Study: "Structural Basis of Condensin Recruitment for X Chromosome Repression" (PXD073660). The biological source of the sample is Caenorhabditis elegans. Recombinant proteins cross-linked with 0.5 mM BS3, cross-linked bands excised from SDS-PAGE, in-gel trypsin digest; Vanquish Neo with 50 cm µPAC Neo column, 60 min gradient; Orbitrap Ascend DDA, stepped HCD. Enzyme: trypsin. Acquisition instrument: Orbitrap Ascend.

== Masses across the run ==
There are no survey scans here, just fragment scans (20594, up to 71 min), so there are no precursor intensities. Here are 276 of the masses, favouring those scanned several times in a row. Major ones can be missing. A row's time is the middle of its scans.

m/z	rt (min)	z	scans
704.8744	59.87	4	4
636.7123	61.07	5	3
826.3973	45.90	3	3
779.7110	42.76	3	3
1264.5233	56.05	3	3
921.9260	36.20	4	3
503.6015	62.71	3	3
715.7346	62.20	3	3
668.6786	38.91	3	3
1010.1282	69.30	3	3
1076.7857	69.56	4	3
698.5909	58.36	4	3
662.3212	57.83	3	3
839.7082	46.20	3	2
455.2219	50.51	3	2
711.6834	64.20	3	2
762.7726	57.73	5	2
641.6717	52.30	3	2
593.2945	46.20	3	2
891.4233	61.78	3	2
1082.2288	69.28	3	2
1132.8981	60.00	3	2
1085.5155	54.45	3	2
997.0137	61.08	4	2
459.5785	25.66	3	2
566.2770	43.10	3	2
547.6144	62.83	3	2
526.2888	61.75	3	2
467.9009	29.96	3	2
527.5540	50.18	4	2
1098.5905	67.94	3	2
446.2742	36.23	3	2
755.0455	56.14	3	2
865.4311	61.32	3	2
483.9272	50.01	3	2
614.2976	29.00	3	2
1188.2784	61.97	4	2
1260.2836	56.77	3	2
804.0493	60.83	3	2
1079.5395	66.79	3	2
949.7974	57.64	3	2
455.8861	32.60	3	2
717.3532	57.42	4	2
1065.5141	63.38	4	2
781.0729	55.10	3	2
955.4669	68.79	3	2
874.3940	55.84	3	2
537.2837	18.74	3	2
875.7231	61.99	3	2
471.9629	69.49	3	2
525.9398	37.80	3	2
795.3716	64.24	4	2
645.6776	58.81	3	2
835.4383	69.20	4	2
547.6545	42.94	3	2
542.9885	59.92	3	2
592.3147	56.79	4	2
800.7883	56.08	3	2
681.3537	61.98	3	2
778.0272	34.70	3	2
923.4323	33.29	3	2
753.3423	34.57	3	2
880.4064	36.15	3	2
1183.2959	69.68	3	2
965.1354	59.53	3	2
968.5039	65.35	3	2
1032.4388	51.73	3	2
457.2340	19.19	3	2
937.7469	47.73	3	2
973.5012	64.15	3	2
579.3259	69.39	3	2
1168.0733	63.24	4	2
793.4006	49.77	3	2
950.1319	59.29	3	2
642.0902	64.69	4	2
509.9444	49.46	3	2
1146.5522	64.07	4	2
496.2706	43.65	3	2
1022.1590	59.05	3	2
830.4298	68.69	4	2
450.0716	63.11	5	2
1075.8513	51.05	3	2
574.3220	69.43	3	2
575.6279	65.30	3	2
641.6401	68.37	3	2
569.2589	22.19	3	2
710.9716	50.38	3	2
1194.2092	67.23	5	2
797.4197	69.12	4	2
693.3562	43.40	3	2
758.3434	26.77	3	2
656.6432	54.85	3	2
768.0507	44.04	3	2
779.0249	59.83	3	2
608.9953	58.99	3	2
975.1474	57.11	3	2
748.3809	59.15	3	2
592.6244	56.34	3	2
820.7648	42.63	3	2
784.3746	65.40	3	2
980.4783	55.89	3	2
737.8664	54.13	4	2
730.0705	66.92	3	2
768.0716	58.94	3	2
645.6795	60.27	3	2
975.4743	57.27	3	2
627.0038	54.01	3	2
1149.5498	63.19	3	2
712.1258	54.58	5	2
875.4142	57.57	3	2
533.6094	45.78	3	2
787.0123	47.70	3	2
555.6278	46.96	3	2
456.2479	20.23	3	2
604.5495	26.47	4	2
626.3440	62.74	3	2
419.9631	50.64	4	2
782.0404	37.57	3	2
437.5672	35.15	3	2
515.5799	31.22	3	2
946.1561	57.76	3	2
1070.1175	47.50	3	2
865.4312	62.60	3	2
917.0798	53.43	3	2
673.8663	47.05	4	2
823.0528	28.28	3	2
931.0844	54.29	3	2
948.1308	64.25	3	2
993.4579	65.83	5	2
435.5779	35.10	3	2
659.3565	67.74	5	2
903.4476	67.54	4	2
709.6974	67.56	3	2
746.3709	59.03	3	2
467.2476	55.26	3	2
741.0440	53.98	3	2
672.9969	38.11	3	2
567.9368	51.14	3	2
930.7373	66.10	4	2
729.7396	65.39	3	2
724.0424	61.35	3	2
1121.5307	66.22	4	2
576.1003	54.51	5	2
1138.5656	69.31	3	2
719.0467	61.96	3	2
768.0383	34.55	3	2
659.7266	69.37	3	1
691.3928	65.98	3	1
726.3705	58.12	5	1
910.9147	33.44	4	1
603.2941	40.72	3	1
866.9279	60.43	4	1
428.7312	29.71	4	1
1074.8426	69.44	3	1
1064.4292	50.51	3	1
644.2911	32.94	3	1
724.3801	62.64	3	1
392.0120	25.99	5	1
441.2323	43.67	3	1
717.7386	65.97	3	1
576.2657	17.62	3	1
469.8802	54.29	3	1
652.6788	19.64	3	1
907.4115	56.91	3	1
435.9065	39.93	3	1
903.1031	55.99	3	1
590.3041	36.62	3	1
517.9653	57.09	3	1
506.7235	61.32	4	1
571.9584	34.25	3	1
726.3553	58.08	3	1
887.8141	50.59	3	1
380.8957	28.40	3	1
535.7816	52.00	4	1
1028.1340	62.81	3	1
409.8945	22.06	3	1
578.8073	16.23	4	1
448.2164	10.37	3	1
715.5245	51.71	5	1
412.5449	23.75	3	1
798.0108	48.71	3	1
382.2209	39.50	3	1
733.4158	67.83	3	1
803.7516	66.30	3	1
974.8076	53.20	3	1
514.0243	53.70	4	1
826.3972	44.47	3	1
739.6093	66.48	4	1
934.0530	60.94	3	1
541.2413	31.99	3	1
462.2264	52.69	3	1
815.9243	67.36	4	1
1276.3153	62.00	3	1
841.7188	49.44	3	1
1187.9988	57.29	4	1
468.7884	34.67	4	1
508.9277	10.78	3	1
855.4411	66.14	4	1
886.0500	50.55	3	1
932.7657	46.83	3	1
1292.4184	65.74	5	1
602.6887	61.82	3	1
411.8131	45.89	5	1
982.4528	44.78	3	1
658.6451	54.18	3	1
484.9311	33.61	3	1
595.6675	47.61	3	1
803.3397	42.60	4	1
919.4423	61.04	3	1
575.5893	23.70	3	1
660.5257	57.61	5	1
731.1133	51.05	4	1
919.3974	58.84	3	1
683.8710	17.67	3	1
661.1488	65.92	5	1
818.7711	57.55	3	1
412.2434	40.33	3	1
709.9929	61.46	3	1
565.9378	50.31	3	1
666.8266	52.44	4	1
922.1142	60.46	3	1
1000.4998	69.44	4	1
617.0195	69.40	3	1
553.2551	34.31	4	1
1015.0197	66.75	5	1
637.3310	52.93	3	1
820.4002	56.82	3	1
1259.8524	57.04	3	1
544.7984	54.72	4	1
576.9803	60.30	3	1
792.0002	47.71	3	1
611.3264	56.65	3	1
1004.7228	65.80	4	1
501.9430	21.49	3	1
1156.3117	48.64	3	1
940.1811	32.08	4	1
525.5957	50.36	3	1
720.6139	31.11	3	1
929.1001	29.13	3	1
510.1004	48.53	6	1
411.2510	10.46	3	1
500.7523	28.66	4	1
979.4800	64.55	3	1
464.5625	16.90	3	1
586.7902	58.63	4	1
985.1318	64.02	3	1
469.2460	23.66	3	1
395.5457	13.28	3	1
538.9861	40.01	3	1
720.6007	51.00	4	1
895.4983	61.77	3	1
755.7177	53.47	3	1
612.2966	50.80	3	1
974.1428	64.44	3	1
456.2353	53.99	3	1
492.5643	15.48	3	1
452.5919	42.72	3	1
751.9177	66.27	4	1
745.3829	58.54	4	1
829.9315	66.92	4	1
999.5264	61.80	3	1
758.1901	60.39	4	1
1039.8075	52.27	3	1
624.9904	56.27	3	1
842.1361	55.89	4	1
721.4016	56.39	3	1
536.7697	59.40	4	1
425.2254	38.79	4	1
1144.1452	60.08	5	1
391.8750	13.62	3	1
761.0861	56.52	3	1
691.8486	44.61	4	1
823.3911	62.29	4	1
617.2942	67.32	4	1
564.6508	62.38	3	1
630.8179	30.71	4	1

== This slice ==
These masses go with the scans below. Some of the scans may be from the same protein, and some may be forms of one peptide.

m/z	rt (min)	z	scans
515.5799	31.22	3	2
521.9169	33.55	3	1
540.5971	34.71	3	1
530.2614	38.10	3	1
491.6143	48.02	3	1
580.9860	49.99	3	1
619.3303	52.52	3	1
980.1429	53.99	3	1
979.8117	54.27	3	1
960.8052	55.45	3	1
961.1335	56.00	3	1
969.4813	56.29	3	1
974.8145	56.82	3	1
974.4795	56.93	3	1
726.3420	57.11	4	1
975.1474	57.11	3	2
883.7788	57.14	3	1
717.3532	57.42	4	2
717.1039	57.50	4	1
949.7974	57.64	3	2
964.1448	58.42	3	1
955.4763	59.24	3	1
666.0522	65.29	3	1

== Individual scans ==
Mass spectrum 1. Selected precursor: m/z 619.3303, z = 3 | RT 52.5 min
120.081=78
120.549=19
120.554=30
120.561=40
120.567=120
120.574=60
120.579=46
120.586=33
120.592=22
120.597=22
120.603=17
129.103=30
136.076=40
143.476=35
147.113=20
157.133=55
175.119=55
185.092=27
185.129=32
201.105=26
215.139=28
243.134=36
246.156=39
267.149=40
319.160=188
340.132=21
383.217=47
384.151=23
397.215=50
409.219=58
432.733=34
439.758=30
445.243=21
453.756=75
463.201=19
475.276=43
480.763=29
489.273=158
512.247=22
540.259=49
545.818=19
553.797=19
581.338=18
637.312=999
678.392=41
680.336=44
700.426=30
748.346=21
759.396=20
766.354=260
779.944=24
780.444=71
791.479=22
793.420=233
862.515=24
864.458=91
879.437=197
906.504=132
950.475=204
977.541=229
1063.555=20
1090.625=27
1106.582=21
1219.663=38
Peak identities:
175.119 y1+ +R
246.156 y2+ +A
409.219 y3+ +Y
540.259 y4+ +M
637.312 y5+ +P
319.160 y5++
766.354 y6+ +E
879.437 y7+ +L
950.475 y8+ +A
1063.555 y9+ +I
384.151 b4+
512.247 b5+ +K
680.336 b7+ +PA
793.420 b8+ +L
397.215 b8++
906.504 b9+ +I
453.756 b9++
977.541 b10+ +A
489.273 b10++
1090.625 b11+ +L
545.818 b11++
1219.663 b12+ +E
748.346 y6-H2O+
445.243 b9-NH3++
480.763 b10-NH3++
185.092 a2+
157.133 int AL-CO
185.129 int AL
215.139 int LE-CO
243.134 int LE
463.201 int PMYA
136.076 immonium Y
Potential peptides:
1) DPGNKPALIALEPMYAR [near certain, 99%]

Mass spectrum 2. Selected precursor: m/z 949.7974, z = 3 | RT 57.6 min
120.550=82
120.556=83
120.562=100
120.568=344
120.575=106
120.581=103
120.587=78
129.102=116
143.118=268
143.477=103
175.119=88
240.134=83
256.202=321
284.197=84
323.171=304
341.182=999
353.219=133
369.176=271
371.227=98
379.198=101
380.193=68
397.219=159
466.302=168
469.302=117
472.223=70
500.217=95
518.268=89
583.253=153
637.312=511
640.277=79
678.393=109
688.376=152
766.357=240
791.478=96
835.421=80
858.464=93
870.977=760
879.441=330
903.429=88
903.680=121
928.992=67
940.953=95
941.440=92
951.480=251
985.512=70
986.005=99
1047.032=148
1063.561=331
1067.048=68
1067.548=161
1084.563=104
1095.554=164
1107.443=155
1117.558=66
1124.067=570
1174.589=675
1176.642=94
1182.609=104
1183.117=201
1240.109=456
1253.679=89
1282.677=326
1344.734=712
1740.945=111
Compared with scan 1, the neutral mass is about 991.40 Da heavier. Shared peaks include that scan's y1+, y5+, y6+, y7+ and y9+.
Peak identities:
175.119 y1+ +R
637.312 y5+
766.357 y6+ +E
879.441 y7+ +L
1063.561 y9+ +IA
1176.642 y10+ +L
1344.734 y12+ +PA
1740.945 y16+
870.977 y16++
985.512 y18++ +ND
1067.048 y19++ +Y
1095.554 y20++ +G
1124.067 y21++ +G
1174.589 y22++ +T
1240.109 y23++ +M
369.176 b4+
500.217 b5+ +M
1107.443 b11+
583.253 b6-H2O+
640.277 b7-H2O+
940.953 b19-NH3++
341.182 a4+
472.223 a5+
397.219 int PGNK
466.302 int PALIA
986.005 y18++ 13C
1067.548 y19++ 13C
Potential peptides:
1) TN[Ammonia-loss]GIMTGGYNDPGNKPALIALEPMYAR [likely, 70%]
2) anything else [long shot, 30%]

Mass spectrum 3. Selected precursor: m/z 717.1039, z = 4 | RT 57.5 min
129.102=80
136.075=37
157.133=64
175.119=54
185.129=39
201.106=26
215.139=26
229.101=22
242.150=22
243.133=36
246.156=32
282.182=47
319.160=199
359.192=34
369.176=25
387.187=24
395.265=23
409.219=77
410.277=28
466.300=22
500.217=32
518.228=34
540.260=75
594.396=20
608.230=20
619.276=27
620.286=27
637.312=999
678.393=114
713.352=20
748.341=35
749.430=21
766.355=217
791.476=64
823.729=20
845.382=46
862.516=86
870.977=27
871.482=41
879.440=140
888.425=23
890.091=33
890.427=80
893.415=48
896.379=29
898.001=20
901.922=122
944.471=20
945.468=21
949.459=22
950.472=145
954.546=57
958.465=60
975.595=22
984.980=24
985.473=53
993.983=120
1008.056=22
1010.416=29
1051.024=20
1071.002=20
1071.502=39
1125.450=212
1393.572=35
Against scan 1, the neutral mass is about 1009.42 Da heavier. The peaks in common include that scan's y2+, y3+, y4+, y5+, y5++, y6+, y7+ and y8+. Moved by the same mass, divided by the ion's charge: scan 1's b4+ to 1393.572 (b14+ here), b8++ to 901.922 (b18++ here), b9++ to 958.465 (b19++ here), b10++ to 993.983 (b20++ here).
Peak identities:
175.119 y1+ +R
246.156 y2+ +A
409.219 y3+ +Y
540.260 y4+ +M
637.312 y5+ +P
319.160 y5++
766.355 y6+ +E
879.440 y7+ +L
950.472 y8+ +A
870.977 y16++
387.187 b4+
518.228 b5+ +M
619.276 b6+ +T
896.379 b9+ +GGY
1010.416 b10+ +N
1125.450 b11+ +D
1393.572 b14+ +PGN
845.382 b17++ +KPA
901.922 b18++ +L
958.465 b19++ +I
993.983 b20++ +A
620.286 y5-NH3+
748.341 y6-H2O+
369.176 b4-H2O+
500.217 b5-H2O+
893.415 b18-NH3++
949.459 b19-H2O++
984.980 b20-H2O++
985.473 b20-NH3++
359.192 a4+
157.133 int AL-CO
185.129 int AL
201.106 int PM-CO
215.139 int LE-CO
229.101 int PM
243.133 int LE
282.182 int PAL
395.265 int PALI
410.277 int KPAL
466.300 int PALIA
136.075 immonium Y
871.482 y16++ 13C
Potential peptides:
1) TN[Deamidated]GIMTGGYNDPGNKPALIALEPMYAR [very likely, 95%]

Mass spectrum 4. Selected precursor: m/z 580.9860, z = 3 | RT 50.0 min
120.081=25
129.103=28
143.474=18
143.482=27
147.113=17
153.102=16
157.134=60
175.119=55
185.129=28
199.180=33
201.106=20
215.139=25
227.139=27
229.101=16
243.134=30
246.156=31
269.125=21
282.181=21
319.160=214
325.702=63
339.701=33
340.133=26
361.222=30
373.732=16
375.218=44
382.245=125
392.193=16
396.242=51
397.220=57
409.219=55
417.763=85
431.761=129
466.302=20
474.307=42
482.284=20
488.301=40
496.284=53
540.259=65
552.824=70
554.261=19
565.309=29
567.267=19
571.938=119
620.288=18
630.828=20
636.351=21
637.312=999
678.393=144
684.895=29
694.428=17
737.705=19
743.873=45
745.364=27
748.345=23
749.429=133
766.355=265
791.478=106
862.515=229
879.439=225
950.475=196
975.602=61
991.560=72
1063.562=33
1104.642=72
Against scan 1, the neutral mass is about 115.03 Da lighter. Shared peaks include that scan's y3+, y4+, y5+, y5++, y6+, y7+, y8+ and y9+. Moved by the same mass, divided by the ion's charge: scan 1's b4+ to 269.125 (b3+ here), b5+ to 397.220 (b4+ here), b7+ to 565.309 (b6+ here), b8+ to 678.393 (b7+ here), b8++ to 339.701 (b7++ here).
Peak identities:
175.119 y1+ +R
246.156 y2+ +A
409.219 y3+ +Y
540.259 y4+ +M
637.312 y5+ +P
319.160 y5++
766.355 y6+ +E
879.439 y7+ +L
950.475 y8+ +A
1063.562 y9+ +I
269.125 b3+ +PGN
397.220 b4+ +K
565.309 b6+ +PA
678.393 b7+ +L
339.701 b7++
791.478 b8+ +I
396.242 b8++
862.515 b9+ +A
431.761 b9++
975.602 b10+ +L
488.301 b10++
1104.642 b11+ +E
552.824 b11++
392.193 y3-NH3+
620.288 y5-NH3+
748.345 y6-H2O+
157.134 int AL-CO
185.129 int AL
201.106 int PM-CO
215.139 int LE-CO
229.101 int PM
243.134 int LE
282.181 int PAL
466.302 int PALIA
Potential peptides:
1) PGNKPALIALEPMYAR [near certain, 99%]

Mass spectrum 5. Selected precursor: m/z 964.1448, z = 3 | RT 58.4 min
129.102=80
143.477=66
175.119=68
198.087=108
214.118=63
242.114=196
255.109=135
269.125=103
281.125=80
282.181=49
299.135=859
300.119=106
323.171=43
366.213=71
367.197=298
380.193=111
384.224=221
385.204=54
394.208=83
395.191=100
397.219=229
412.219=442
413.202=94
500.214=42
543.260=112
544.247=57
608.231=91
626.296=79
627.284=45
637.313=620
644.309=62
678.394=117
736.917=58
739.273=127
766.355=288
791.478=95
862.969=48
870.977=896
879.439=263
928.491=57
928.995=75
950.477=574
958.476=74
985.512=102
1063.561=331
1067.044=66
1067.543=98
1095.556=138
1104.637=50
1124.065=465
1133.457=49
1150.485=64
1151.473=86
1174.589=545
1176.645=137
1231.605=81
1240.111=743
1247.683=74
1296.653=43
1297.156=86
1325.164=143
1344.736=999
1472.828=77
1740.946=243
Against scan 3, the neutral mass is about 25.03 Da heavier. The peaks in common include that scan's y1+, y5+, y6+, y7+, y8+ and y16++. Shifted by that mass: scan 3's b4+ to 412.219, b5+ to 543.260, b6+ to 644.309, b11+ to 1150.485.
Peak identities:
175.119 y1+ +R
637.313 y5+
766.355 y6+ +E
879.439 y7+ +L
950.477 y8+ +A
1063.561 y9+ +I
1176.645 y10+ +L
1247.683 y11+ +A
1344.736 y12+ +P
1472.828 y13+ +K
736.917 y13++
1740.946 y16+ +PGN
870.977 y16++
928.491 y17++ +D
985.512 y18++ +N
1067.044 y19++ +Y
1095.556 y20++ +G
1124.065 y21++ +G
1174.589 y22++ +T
1240.111 y23++ +M
1296.653 y24++ +I
1325.164 y25++ +G
242.114 b2+ +[Delta:H(2)C(2)]-TN
299.135 b3+ +G
412.219 b4+ +I
543.260 b5+ +M
644.309 b6+ +T
1150.485 b11+
1231.605 y23-NH3++
281.125 b3-H2O+
394.208 b4-H2O+
395.191 b4-NH3+
626.296 b6-H2O+
627.284 b6-NH3+
1133.457 b11-NH3+
214.118 a2+
384.224 a4+
958.476 prec-NH3+++
269.125 int PGN
282.181 int PAL
397.219 int PGNK
928.995 y17++ 13C
1067.543 y19++ 13C
1297.156 y24++ 13C
Potential peptides:
1) [Delta:H(2)C(2)]-TNGIMTGGYNDPGNKPALIALEPMYAR [toss-up, 60%]
2) anything else [toss-up, 40%]

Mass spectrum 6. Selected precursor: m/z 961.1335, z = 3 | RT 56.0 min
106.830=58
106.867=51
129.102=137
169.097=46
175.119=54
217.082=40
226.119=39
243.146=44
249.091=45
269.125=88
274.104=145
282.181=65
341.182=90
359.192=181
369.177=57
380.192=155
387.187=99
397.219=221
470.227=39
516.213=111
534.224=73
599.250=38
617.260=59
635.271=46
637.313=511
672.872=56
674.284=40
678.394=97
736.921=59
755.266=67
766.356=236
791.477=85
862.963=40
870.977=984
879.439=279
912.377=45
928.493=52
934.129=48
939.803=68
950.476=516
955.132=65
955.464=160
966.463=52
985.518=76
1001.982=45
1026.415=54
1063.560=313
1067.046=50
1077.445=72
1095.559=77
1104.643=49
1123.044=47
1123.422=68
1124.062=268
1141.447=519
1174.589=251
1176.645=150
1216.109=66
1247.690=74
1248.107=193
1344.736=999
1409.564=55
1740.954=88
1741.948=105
Relative to scan 3, this peptide measures about 15.99 Da heavier. Recurring here: that scan's b4+, y1+, y5+, y6+, y7+, y8+ and y16++. Moved by the same mass: scan 3's b5+ to 534.224, b6+ to 635.271, b9+ to 912.377, b10+ to 1026.415, b11+ to 1141.447.
Peak identities:
175.119 y1+ +R
637.313 y5+
766.356 y6+ +E
879.439 y7+ +L
950.476 y8+ +A
1063.560 y9+ +I
1176.645 y10+ +L
1247.690 y11+ +A
1344.736 y12+ +P
672.872 y12++
736.921 y13++ +K
1740.954 y16+ +PGN
870.977 y16++
928.493 y17++ +D
985.518 y18++ +N
1067.046 y19++ +Y
1095.559 y20++ +G
1124.062 y21++ +G
1174.589 y22++ +T
1248.107 y23++ +M[Oxidation]
217.082 b2+ +TN[Deamidated]
274.104 b3+ +G
387.187 b4+ +I
534.224 b5+ +M[Oxidation]
635.271 b6+ +T
912.377 b9+ +GGY
1026.415 b10+ +N
1141.447 b11+ +D
1409.564 b14+ +PGN
966.463 b19++
1001.982 b20++ +A
1123.044 b22++ +LE
1216.109 y23-CH4SO++
369.177 b4-H2O+
470.227 b5-CH4SO+
516.213 b5-H2O+
617.260 b6-H2O+
674.284 b7-H2O+
1077.445 b11-CH4SO+
359.192 a4+
939.803 prec-CH4SO+++
955.132 prec-H2O+++
955.464 prec-NH3+++
169.097 int PA
243.146 int NK
249.091 int M[Oxidation]T
269.125 int PGN
282.181 int PAL
397.219 int PGNK
1741.948 y16+ 13C
Potential peptides:
1) TN[Deamidated]GIM[Oxidation]TGGYNDPGNKPALIALEPMYAR [near certain, 98%]

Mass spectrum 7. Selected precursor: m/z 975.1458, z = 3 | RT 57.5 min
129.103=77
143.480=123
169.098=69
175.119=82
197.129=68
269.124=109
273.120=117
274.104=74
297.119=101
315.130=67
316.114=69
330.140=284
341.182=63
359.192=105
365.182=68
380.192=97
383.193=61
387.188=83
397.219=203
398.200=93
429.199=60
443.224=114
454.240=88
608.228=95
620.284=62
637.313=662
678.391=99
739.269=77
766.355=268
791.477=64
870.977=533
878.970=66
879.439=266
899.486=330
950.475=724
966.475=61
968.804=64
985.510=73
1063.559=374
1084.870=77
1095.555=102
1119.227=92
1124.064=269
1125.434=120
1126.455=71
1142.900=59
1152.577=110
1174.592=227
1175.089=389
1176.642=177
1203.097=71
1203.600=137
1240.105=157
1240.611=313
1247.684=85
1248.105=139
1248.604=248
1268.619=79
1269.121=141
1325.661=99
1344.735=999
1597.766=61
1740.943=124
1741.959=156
Peak identities:
175.119 y1+ +R
637.313 y5+
766.355 y6+ +E
879.439 y7+ +L
950.475 y8+ +A
1063.559 y9+ +I
1176.642 y10+ +L
1247.684 y11+ +A
1344.735 y12+ +P
1740.943 y16+
870.977 y16++
985.510 y18++ +ND
1095.555 y20++ +GY
1124.064 y21++ +G
1174.592 y22++ +T
1248.105 y23++ +M[Oxidation]
620.284 y5-NH3+
169.098 int PA
269.124 int PGN
397.219 int PGNK
1175.089 y22++ 13C
1248.604 y23++ 13C
1741.959 y16+ 13C
Potential peptides:
1) [Carbamyl]-TNGIM[Oxidation]TGGYNDPGNKPALIALEPMYAR [long shot, 35%]
2) anything else [likely, 65%]

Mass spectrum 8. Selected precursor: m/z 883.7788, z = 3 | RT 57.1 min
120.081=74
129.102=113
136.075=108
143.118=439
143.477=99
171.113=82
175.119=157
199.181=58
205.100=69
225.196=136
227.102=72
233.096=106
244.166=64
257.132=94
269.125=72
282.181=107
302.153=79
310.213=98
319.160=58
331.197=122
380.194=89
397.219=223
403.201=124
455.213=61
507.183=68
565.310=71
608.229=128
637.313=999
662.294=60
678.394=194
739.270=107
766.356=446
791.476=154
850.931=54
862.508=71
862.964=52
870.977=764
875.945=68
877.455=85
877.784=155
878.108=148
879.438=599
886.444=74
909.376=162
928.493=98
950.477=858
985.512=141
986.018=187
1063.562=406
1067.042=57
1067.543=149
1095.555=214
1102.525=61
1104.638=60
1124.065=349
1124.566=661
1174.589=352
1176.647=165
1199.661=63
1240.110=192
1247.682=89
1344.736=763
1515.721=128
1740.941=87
Against scan 1, the neutral mass is about 793.35 Da heavier. Recurring here: scan 1's y1+, y5+, y5++, y6+, y7+, y8+ and y9+.
Peak identities:
175.119 y1+ +R
637.313 y5+
319.160 y5++
766.356 y6+ +E
879.438 y7+ +L
950.477 y8+ +A
1063.562 y9+ +I
1176.647 y10+ +L
1247.682 y11+ +A
1344.736 y12+ +P
1740.941 y16+
870.977 y16++
928.493 y17++ +D
985.512 y18++ +N
1067.042 y19++ +Y
1095.555 y20++ +G
1124.065 y21++ +G
1174.589 y22++ +T
1240.110 y23++ +M
171.113 b2+ +GI
302.153 b3+ +M
403.201 b4+ +T
909.376 b9+
662.294 b7-H2O+
143.118 a2+
878.108 prec-NH3+++
205.100 int MT-CO
227.102 int EP
233.096 int MT
269.125 int PGN
282.181 int PAL
397.219 int PGNK
565.310 int PGNKPA
136.075 immonium Y
986.018 y18++ 13C
1124.566 y21++ 13C
Potential peptides:
1) GIMTGGYNDPGNKPALIALEPMYAR [near certain, 99%]

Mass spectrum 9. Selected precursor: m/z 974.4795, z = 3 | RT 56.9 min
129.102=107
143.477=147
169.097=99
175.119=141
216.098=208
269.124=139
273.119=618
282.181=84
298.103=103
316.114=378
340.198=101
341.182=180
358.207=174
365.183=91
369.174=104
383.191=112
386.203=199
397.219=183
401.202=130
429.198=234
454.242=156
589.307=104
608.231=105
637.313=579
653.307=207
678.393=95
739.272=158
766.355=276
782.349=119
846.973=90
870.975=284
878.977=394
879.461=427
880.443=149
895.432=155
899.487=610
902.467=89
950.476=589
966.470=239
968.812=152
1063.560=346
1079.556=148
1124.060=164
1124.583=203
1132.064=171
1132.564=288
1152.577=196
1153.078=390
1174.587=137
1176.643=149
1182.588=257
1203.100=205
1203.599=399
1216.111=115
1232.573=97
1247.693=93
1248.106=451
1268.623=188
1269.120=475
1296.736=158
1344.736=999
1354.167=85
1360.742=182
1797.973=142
Relative to scan 3, this peptide measures about 56.03 Da heavier. Shared peaks include scan 3's y1+, y5+, y6+ and y8+.
Peak identities:
175.119 y1+ +R
637.313 y5+
766.355 y6+ +E
950.476 y8+ +AL
1063.560 y9+ +I
1176.643 y10+ +L
1247.693 y11+ +A
1344.736 y12+ +P
1797.973 y16+
899.487 y16++
1124.060 y20++
1152.577 y21++ +G
1203.100 y22++ +T
1268.623 y23++ +M
216.098 b2+ +TN
273.119 b3+ +G
386.203 b4+ +I
369.174 b4-NH3+
1182.588 b23-H2O++
1248.106 b24-H2O++
358.207 a4+
968.812 prec-NH3+++
169.097 int PA
269.124 int PGN
282.181 int PAL
397.219 int NK[Carbamidomethyl]P
454.242 int PGNK[Carbamidomethyl]
1153.078 y21++ 13C
1203.599 y22++ 13C
1269.120 y23++ 13C
Potential peptides:
1) TNGIMTGGYNDPGNK[Carbamidomethyl]PALIALEPMYAR [likely, 70%]
2) anything else [long shot, 30%]

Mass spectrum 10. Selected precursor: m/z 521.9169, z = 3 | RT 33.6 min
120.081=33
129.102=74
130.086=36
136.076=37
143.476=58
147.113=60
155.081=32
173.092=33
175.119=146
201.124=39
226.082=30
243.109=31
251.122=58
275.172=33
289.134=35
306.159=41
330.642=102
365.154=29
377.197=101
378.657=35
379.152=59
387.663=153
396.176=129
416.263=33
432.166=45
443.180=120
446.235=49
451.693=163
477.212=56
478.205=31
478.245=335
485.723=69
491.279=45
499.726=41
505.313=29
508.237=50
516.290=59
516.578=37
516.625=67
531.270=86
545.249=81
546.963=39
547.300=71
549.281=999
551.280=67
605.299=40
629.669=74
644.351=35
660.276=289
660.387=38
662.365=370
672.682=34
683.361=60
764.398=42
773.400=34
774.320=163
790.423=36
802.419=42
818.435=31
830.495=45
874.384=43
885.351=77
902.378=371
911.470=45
Peak identities:
175.119 y1+ +R
306.159 y2+ +M
377.197 y3+ +A
478.245 y4+ +T
549.281 y5+ +A
662.365 y6+ +L
790.423 y7+ +Q
432.166 b3+ +C[Carbamidomethyl]RD
545.249 b4+ +L
660.276 b5+ +N[Deamidated]
330.642 b5++
774.320 b6+ +N
387.663 b6++
902.378 b7+ +Q
451.693 b7++
508.237 b8++ +L
289.134 y2-NH3+
531.270 y5-H2O+
644.351 y6-H2O+
773.400 y7-NH3+
378.657 b6-H2O++
379.152 b6-NH3++
885.351 b7-NH3+
443.180 b7-NH3++
499.726 b8-NH3++
874.384 a7+
155.081 int AT-H2O
173.092 int AT
243.109 int NQ
Potential peptides:
1) C[Carbamidomethyl]RDLN[Deamidated]NQLATAMR [near certain, 99%]

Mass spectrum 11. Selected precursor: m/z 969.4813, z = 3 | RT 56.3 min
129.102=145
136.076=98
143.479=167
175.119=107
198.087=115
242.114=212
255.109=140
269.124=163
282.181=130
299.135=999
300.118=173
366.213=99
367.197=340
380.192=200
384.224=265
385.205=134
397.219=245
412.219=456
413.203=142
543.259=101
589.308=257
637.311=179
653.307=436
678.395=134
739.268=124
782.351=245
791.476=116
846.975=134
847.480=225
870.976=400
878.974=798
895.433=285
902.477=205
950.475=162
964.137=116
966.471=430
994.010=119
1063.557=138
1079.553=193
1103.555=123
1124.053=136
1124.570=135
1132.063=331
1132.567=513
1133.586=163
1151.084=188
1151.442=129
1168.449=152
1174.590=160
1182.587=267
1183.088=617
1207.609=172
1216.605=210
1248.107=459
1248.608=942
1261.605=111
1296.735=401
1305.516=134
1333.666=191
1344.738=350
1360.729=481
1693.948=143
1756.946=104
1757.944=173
Peak identities:
175.119 y1+ +R
653.307 y5+
782.351 y6+ +E
895.433 y7+ +L
966.471 y8+ +A
1079.553 y9+ +I
1360.729 y12+ +PAL
1756.946 y16+
878.974 y16++
1103.555 y20++
1132.063 y21++ +G
1182.587 y22++ +T
1248.107 y23++ +M
242.114 b2+ +[Delta:H(2)C(2)]-TN
299.135 b3+ +G
412.219 b4+ +I
543.259 b5+ +M
589.308 y5-CH4SO+
902.477 y8-CH4SO+
1296.735 y12-CH4SO+
846.975 y16-CH4SO++
384.224 a4+
269.124 int PGN
282.181 int PAL
397.219 int PGNK
136.076 immonium Y
847.480 y16-CH4SO++ 13C
1132.567 y21++ 13C
1183.088 y22++ 13C
1248.608 y23++ 13C
1757.944 y16+ 13C
Potential peptides:
1) [Delta:H(2)C(2)]-TNGIMTGGYNDPGNKPALIALEPM[Oxidation]YAR [very likely, 85%]
2) anything else [long shot, 15%]

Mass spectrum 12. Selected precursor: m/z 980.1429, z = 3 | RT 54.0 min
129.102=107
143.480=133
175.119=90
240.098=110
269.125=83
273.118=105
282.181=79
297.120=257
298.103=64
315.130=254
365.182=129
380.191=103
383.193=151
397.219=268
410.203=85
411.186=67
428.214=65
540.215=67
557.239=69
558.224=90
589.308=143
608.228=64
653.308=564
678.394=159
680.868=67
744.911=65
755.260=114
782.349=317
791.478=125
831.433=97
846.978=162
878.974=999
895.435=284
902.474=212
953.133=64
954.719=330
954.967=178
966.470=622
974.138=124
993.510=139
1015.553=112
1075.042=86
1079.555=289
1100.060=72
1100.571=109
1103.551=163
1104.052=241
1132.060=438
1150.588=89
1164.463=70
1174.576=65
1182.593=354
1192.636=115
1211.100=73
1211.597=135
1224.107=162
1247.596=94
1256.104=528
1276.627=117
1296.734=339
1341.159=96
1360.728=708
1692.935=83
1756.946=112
Peak identities: none
Potential peptides: none found

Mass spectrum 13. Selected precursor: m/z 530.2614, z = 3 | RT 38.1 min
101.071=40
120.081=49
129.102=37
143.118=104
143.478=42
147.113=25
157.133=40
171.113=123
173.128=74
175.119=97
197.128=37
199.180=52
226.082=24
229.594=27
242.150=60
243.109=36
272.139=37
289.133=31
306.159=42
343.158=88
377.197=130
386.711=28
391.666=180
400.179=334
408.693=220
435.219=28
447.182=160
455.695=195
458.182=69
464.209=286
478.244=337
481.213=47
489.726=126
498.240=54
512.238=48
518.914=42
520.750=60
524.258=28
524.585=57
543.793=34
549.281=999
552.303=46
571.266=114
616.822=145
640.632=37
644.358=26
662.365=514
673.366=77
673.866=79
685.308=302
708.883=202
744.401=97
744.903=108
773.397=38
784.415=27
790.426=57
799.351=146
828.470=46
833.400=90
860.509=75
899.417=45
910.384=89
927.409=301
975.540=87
Compared with scan 10, this peptide measures about 25.03 Da heavier. Shared peaks include that scan's y1+, y2+, y3+, y4+, y5+, y6+ and y7+. Moved by the same mass, divided by the ion's charge: that scan's b5+ to 685.308, b6+ to 799.351, b6++ to 400.179, b7+ to 927.409, b7++ to 464.209.
Peak identities:
175.119 y1+ +R
306.159 y2+ +M
377.197 y3+ +A
478.244 y4+ +T
549.281 y5+ +A
662.365 y6+ +L
790.426 y7+ +Q
343.158 b2+ +[Delta:H(2)C(2)]-C[Carbamidomethyl]R
458.182 b3+ +D
229.594 b3++
571.266 b4+ +L
685.308 b5+ +N
799.351 b6+ +N
400.179 b6++
927.409 b7+ +Q
464.209 b7++
520.750 b8++ +L
289.133 y2-NH3+
644.358 y6-H2O+
773.397 y7-NH3+
386.711 y7-H2O++
391.666 b6-NH3++
910.384 b7-NH3+
455.695 b7-NH3++
512.238 b8-NH3++
899.417 a7+
524.258 prec-H2O+++
524.585 prec-NH3+++
242.150 int QL
243.109 int NQ
101.071 immonium Q
Potential peptides:
1) [Delta:H(2)C(2)]-C[Carbamidomethyl]RDLNNQLATAMR [likely, 80%]
2) anything else [long shot, 20%]

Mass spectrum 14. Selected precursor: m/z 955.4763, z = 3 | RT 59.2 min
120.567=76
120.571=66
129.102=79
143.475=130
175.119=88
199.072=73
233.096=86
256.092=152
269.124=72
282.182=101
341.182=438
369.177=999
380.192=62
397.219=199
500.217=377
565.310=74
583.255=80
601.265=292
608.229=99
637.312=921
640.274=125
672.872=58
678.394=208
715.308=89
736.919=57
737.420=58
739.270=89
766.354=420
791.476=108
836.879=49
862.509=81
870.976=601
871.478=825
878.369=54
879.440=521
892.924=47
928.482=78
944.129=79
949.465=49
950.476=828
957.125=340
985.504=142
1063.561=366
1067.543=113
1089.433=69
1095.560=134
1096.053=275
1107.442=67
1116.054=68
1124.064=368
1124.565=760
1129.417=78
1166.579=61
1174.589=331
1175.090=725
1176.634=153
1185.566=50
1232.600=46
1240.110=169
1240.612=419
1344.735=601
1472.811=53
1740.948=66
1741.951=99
Relative to scan 3, the neutral mass is about 0.98 Da lighter. The peaks in common include that scan's y1+, y5+, y6+, y7+, y8+ and y16++.
Peak identities:
175.119 y1+ +R
637.312 y5+
766.354 y6+ +E
879.440 y7+ +L
950.476 y8+ +A
1063.561 y9+ +I
1176.634 y10+ +L
1344.735 y12+ +PA
672.872 y12++
736.919 y13++ +K
1740.948 y16+ +PGN
870.976 y16++
928.482 y17++ +D
985.504 y18++ +N
1095.560 y20++ +GY
1124.064 y21++ +G
1174.589 y22++ +T
1240.110 y23++ +M
199.072 b2-NH3+
256.092 b3-NH3+
369.177 b4-NH3+
500.217 b5-NH3+
601.265 b6-NH3+
715.308 b8-NH3+
878.369 b9-NH3+
1107.442 b11-NH3+
892.924 b18-NH3++
949.465 prec-H2O+++
233.096 int MT
269.124 int PGN
282.182 int PAL
397.219 int PGNK
565.310 int PGNKPA
737.420 y13++ 13C
871.478 y16++ 13C
1096.053 y20++ 13C
1124.565 y21++ 13C
1175.090 y22++ 13C
1240.612 y23++ 13C
1741.951 y16+ 13C
Potential peptides:
1) TNGIMTGGYNDPGNKPALIALEPMYAR [near certain, 98%]

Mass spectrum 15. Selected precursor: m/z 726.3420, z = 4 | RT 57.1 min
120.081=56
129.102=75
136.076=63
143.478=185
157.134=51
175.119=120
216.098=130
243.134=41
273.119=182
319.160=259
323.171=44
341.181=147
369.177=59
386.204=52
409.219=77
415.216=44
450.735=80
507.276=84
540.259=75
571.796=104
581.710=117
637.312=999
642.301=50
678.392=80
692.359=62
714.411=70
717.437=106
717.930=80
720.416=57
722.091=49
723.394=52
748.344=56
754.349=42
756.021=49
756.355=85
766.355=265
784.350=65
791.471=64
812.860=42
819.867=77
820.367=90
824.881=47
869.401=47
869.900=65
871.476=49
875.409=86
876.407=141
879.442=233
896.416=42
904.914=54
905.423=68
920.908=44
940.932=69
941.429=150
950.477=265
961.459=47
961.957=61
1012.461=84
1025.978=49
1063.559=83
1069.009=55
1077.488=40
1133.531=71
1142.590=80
Peak identities:
175.119 y1+ +R
409.219 y3+ +YA
540.259 y4+ +M
637.312 y5+ +P
319.160 y5++
766.355 y6+ +E
879.442 y7+ +L
950.477 y8+ +A
1063.559 y9+ +I
216.098 b2+ +TN
273.119 b3+ +G
386.204 b4+ +I
1012.461 b20++
1069.009 b21++ +L
1133.531 b22++ +E
748.344 y6-H2O+
369.177 b4-NH3+
722.091 prec-NH3++++
243.134 int LE
136.076 immonium Y
Potential peptides:
1) TNGIMTGGYNDPGNKPALIALEPMYAR, carrying a calcium ion in place of two protons (+37.947 Da) at an undetermined site [toss-up, 40%]
2) anything else [toss-up, 60%]

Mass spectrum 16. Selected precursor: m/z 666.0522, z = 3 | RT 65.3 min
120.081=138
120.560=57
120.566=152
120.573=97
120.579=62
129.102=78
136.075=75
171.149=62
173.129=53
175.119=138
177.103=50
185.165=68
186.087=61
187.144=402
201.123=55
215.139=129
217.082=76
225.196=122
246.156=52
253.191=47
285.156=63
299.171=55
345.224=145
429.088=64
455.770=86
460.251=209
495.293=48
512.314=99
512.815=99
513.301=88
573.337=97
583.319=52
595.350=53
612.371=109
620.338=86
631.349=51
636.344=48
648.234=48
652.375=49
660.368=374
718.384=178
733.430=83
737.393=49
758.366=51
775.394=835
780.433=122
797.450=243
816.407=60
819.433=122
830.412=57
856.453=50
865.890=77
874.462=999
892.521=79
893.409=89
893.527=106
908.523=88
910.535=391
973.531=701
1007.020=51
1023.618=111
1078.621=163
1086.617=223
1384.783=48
Peak identities:
175.119 y1+ +R
246.156 y2+ +A
345.224 y3+ +V
460.251 y4+ +D
573.337 y5+ +L
660.368 y6+ +S
775.394 y7+ +D
874.462 y8+ +V
973.531 y9+ +V
1086.617 y10+ +L
1384.783 y13+ +GQI
215.139 b2+ +TI
513.301 b5+ +LNA
612.371 b6+ +V
797.450 b8+ +GQ
910.535 b9+ +I
1023.618 b10+ +L
758.366 y7-NH3+
856.453 y8-H2O+
495.293 b5-H2O+
595.350 b6-NH3+
892.521 b9-H2O+
187.144 a2+
173.129 int SL-CO
186.087 int NA
201.123 int SL
285.156 int NAV
299.171 int LNA
Potential peptides:
1) TILNAVGQILVVDSLDVAR [near certain, 99%]

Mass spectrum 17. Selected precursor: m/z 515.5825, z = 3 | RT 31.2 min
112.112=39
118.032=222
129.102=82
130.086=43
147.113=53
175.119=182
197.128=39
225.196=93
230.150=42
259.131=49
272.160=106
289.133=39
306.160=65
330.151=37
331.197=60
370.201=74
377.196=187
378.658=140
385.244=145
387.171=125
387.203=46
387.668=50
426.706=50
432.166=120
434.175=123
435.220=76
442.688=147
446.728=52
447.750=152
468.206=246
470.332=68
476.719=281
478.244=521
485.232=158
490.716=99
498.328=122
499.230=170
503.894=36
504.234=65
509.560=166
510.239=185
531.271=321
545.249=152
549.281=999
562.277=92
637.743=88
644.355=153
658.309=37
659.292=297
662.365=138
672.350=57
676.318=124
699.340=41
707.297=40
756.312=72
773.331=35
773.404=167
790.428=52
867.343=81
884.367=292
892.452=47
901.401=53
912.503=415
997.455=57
Peak identities: none
Potential peptides: no confident match

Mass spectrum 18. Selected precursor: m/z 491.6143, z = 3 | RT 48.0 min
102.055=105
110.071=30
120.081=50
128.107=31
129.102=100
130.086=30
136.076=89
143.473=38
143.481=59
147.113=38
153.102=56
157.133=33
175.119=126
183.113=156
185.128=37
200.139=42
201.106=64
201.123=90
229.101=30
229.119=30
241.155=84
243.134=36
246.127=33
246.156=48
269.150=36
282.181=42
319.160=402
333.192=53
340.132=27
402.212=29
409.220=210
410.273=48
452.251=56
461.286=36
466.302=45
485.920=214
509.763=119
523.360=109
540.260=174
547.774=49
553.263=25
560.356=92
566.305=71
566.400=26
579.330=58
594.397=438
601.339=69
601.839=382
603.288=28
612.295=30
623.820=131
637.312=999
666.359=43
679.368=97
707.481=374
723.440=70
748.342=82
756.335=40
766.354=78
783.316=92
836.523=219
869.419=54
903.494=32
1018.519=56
Compared with scan 4, this peptide measures about 268.12 Da lighter. The peaks in common include that scan's y1+, y2+, y3+, y4+, y5+, y5++ and y6+. Moved by the same mass: that scan's b7+ to 410.273 (b4+ here), b8+ to 523.360 (b5+ here), b9+ to 594.397 (b6+ here), b10+ to 707.481 (b7+ here), b11+ to 836.523 (b8+ here).
Peak identities:
175.119 y1+ +R
246.156 y2+ +A
409.220 y3+ +Y
540.260 y4+ +M
637.312 y5+ +P
319.160 y5++
766.354 y6+ +E
410.273 b4+
523.360 b5+ +I
594.397 b6+ +A
707.481 b7+ +L
836.523 b8+ +E
748.342 y6-H2O+
566.400 a6+
157.133 int AL-CO
185.128 int AL
201.106 int PM-CO
229.101 int PM
243.134 int LE
282.181 int PAL
466.302 int PALIA
102.055 immonium E
136.076 immonium Y
Potential peptides:
1) KPALIALEPMYAR [near certain, 98%]

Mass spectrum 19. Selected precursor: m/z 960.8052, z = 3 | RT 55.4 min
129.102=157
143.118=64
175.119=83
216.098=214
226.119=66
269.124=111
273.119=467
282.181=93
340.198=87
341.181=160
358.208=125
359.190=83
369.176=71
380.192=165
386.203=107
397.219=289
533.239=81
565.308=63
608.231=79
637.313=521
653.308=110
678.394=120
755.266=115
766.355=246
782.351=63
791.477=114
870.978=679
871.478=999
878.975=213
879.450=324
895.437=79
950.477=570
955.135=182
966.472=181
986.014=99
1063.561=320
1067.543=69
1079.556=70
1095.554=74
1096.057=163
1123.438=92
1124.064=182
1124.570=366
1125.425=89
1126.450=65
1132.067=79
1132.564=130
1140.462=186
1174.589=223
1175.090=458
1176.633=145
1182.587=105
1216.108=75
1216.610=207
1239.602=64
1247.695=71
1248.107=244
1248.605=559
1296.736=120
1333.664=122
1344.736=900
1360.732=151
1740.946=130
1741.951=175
Against scan 6, this peptide measures about 0.98 Da lighter. Recurring here: that scan's y9+, y12+, y16+, y16++, y20++, y21++, y22++ and y23++. Shifted by that mass: that scan's b2+ to 216.098, b3+ to 273.119, b4+ to 386.203, b5+ to 533.239, b11+ to 1140.462.
Peak identities:
175.119 y1+ +R
637.313 y5+
766.355 y6+ +E
950.477 y8+ +AL
1063.561 y9+ +I
1344.736 y12+ +PAL
1740.946 y16+
870.978 y16++
1095.554 y20++
1124.064 y21++ +G
1174.589 y22++ +T
1248.107 y23++ +M[Oxidation]
216.098 b2+ +TN
273.119 b3+ +G
386.203 b4+ +I
533.239 b5+ +M[Oxidation]
1140.462 b11+
1216.108 y23-CH4SO++
1239.602 y23-NH3++
369.176 b4-NH3+
1123.438 b11-NH3+
358.208 a4+
955.135 prec-NH3+++
269.124 int PGN
282.181 int PAL
340.198 int NKP
397.219 int PGNK
565.308 int PGNKPA
871.478 y16++ 13C
1096.057 y20++ 13C
1124.570 y21++ 13C
1175.090 y22++ 13C
1216.610 y23-CH4SO++ 13C
1248.605 y23++ 13C
1741.951 y16+ 13C
Potential peptides:
1) TNGIM[Oxidation]TGGYNDPGNKPALIALEPMYAR [near certain, 99%]

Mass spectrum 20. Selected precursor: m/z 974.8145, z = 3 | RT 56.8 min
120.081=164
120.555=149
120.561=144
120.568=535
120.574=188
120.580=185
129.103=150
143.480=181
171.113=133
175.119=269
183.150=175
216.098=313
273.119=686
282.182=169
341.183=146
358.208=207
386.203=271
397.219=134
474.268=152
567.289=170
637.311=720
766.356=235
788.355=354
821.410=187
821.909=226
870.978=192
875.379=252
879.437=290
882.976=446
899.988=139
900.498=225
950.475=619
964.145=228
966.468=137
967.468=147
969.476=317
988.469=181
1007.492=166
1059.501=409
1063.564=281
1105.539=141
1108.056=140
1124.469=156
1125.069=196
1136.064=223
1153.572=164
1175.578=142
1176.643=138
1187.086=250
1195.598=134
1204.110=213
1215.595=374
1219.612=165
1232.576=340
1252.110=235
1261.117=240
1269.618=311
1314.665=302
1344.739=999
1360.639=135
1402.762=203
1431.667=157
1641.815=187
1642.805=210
Peak identities:
175.119 y1+ +R
637.311 y5+
766.356 y6+ +E
879.437 y7+ +L
950.475 y8+ +A
1063.564 y9+ +I
1176.643 y10+ +L
1344.739 y12+ +PA
216.098 b2+ +TN
273.119 b3+ +G
386.203 b4+ +I
1124.469 b11+
358.208 a4+
282.182 int PAL
Potential peptides:
1) TNGIMTGGYNDPGNK[Carboxymethyl]PALIALEPMYAR [long shot, 35%]
2) anything else [likely, 65%]

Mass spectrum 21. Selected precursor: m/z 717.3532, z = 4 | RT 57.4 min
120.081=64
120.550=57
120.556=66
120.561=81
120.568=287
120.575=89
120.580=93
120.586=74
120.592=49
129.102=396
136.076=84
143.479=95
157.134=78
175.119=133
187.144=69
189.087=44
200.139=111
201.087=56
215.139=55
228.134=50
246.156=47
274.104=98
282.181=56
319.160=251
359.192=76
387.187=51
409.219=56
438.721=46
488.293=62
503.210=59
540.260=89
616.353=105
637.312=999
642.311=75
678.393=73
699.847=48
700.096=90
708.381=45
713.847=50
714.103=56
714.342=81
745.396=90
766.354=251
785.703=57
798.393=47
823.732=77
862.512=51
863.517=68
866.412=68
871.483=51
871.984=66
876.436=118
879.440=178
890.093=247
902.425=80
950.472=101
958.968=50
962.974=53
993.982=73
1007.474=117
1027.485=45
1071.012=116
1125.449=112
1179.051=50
Peak identities:
175.119 y1+ +R
246.156 y2+ +A
409.219 y3+ +Y
540.260 y4+ +M
637.312 y5+ +P
319.160 y5++
766.354 y6+ +E
879.440 y7+ +L
950.472 y8+ +A
274.104 b3+ +TN[Deamidated]G
387.187 b4+ +I
1125.449 b11+
993.982 b20++
189.087 a2+
359.192 a4+
282.181 int PAL
136.076 immonium Y
Potential peptides:
1) TN[Deamidated]GIMTGGYNDPGNKPALIALEPMYAR isolated at M+1 [very likely, 90%]

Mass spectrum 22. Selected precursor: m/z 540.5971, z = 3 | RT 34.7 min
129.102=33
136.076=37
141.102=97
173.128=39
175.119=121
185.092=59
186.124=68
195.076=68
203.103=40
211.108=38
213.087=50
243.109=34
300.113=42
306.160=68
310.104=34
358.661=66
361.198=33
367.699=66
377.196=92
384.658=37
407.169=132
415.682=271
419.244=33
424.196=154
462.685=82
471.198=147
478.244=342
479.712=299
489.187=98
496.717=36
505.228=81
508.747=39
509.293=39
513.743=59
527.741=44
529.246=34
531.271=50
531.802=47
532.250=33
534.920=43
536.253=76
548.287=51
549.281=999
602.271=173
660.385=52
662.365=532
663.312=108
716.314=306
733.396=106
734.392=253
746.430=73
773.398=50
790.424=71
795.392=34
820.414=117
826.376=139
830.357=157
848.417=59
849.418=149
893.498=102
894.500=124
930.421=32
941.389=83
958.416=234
Against scan 10, this peptide measures about 56.04 Da heavier. The peaks in common include that scan's y1+, y2+, y3+, y4+, y5+, y6+ and y7+. Moved by the same mass, divided by the ion's charge: that scan's b5+ to 716.314, b5++ to 358.661, b6+ to 830.357, b6++ to 415.682, b7+ to 958.416.
Peak identities:
175.119 y1+ +R
306.160 y2+ +M
377.196 y3+ +A
478.244 y4+ +T
549.281 y5+ +A
662.365 y6+ +L
790.424 y7+ +Q
489.187 b3+ +C[Carbamidomethyl]RD[Carbamidomethyl]
602.271 b4+ +L
716.314 b5+ +N
358.661 b5++
830.357 b6+ +N
415.682 b6++
958.416 b7+ +Q
479.712 b7++
536.253 b8++ +L
531.271 y5-H2O+
532.250 y5-NH3+
773.398 y7-NH3+
300.113 b2-NH3+
407.169 b6-NH3++
941.389 b7-NH3+
471.198 b7-NH3++
527.741 b8-NH3++
930.421 a7+
534.920 prec-NH3+++
243.109 int NQ
Potential peptides:
1) C[Carbamidomethyl]RD[Carbamidomethyl]LNNQLATAMR [toss-up, 55%]
2) [Carbamidomethyl]-C[Carbamidomethyl]RDLNNQLATAMR [long shot, 15%]
3) anything else [long shot, 30%]
The peaks do not settle the modification site.

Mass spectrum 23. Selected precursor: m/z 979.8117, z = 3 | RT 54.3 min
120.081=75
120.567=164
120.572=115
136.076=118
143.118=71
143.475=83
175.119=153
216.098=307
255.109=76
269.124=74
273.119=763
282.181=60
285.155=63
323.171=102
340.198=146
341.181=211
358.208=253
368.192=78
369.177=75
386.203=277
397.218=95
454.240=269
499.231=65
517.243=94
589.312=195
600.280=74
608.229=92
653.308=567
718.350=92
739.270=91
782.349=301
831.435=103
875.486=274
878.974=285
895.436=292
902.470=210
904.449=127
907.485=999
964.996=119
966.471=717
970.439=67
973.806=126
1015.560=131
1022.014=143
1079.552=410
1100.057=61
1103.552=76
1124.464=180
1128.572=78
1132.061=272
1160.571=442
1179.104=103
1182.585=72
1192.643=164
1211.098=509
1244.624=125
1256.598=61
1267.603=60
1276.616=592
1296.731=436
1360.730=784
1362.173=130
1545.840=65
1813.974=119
Relative to scan 19, the neutral mass is about 57.02 Da heavier. The peaks in common include scan 19's b2+, b3+, b4+ and y1+. Moved by the same mass, divided by the ion's charge: that scan's y23++ to 1276.616.
Peak identities:
175.119 y1+ +R
653.308 y5+
782.349 y6+ +E
895.436 y7+ +L
966.471 y8+ +A
1079.552 y9+ +I
1192.643 y10+ +L
1360.730 y12+ +PA
1545.840 y13+ +K[Carbamidomethyl]
1813.974 y16+ +PGN
907.485 y16++
964.996 y17++ +D
1103.552 y19++ +YN
1132.061 y20++ +G
1160.571 y21++ +G
1211.098 y22++ +T
1276.616 y23++ +M
216.098 b2+ +TN
273.119 b3+ +G
386.203 b4+ +I
517.243 b5+ +M
1124.464 b11+
589.312 y5-CH4SO+
718.350 y6-CH4SO+
831.435 y7-CH4SO+
902.470 y8-CH4SO+
1015.560 y9-CH4SO+
1296.731 y12-CH4SO+
875.486 y16-CH4SO++
1100.057 y20-CH4SO++
1128.572 y21-CH4SO++
1179.104 y22-CH4SO++
1244.624 y23-CH4SO++
1267.603 y23-H2O++
255.109 b3-H2O+
368.192 b4-H2O+
369.177 b4-NH3+
499.231 b5-H2O+
600.280 b6-H2O+
1182.585 b23-H2O++
1256.598 b24-NH3++
358.208 a4+
973.806 prec-H2O+++
269.124 int PGN
282.181 int PAL
285.155 int NGI
397.218 int NK[Carbamidomethyl]P
454.240 int PGNK[Carbamidomethyl]
136.076 immonium Y
Potential peptides:
1) TNGIMTGGYNDPGNK[Carbamidomethyl]PALIALEPM[Oxidation]YAR [very likely, 85%]
2) anything else [long shot, 15%]

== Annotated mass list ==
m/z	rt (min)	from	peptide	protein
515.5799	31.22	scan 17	unlabelled	-
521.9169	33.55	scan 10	C[Carbamidomethyl]RDLN[Deamidated]NQLATAMR	mix-1
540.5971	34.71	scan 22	C[Carbamidomethyl]RD[Carbamidomethyl]LNNQLATAMR (uncertain)	mix-1, if the peptide is right
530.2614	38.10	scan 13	[Delta:H(2)C(2)]-C[Carbamidomethyl]RDLNNQLATAMR (uncertain)	mix-1, if the peptide is right
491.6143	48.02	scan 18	KPALIALEPMYAR	mix-1
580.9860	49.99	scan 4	PGNKPALIALEPMYAR	mix-1
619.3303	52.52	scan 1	DPGNKPALIALEPMYAR	mix-1
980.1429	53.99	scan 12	unlabelled	-
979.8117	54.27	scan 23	TNGIMTGGYNDPGNK[Carbamidomethyl]PALIALEPM[Oxidation]YAR	mix-1
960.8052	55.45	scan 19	TNGIM[Oxidation]TGGYNDPGNKPALIALEPMYAR	mix-1
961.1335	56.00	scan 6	TN[Deamidated]GIM[Oxidation]TGGYNDPGNKPALIALEPMYAR	mix-1
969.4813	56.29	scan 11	[Delta:H(2)C(2)]-TNGIMTGGYNDPGNKPALIALEPM[Oxidation]YAR	mix-1
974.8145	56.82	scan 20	TNGIMTGGYNDPGNK[Carboxymethyl]PALIALEPMYAR (only a guess)	mix-1, if the peptide is right
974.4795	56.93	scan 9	TNGIMTGGYNDPGNK[Carbamidomethyl]PALIALEPMYAR (uncertain)	mix-1, if the peptide is right
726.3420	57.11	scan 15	TNGIMTGGYNDPGNKPALIALEPMYAR with a calcium ion in place of two protons (+37.947 Da) (unlocalised) (only a guess)	mix-1, if the peptide is right
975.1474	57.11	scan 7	[Carbamyl]-TNGIM[Oxidation]TGGYNDPGNKPALIALEPMYAR (only a guess)	mix-1, if the peptide is right
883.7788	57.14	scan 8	GIMTGGYNDPGNKPALIALEPMYAR	mix-1
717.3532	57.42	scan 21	TN[Deamidated]GIMTGGYNDPGNKPALIALEPMYAR isolated at M+1	mix-1
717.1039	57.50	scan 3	TN[Deamidated]GIMTGGYNDPGNKPALIALEPMYAR	mix-1
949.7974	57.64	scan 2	TN[Ammonia-loss]GIMTGGYNDPGNKPALIALEPMYAR (uncertain)	mix-1, if the peptide is right
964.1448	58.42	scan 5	[Delta:H(2)C(2)]-TNGIMTGGYNDPGNKPALIALEPMYAR (uncertain)	mix-1, if the peptide is right
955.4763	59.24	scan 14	TNGIMTGGYNDPGNKPALIALEPMYAR	mix-1
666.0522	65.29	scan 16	TILNAVGQILVVDSLDVAR	mix-1

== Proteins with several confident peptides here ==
- Scans 1, 3, 4, 6, 8, 10, 11, 14, 16, 18, 19, 21 and 23: 7 peptides of Mitotic chromosome and X-chromosome-associated protein mix-1 (mix-1, Q09591). These scans cover residues 633-651, 673-699 and 727-739 of its 1244 residues. Scans 2, 5, 7, 9, 13, 15, 20 and 22 may belong here too.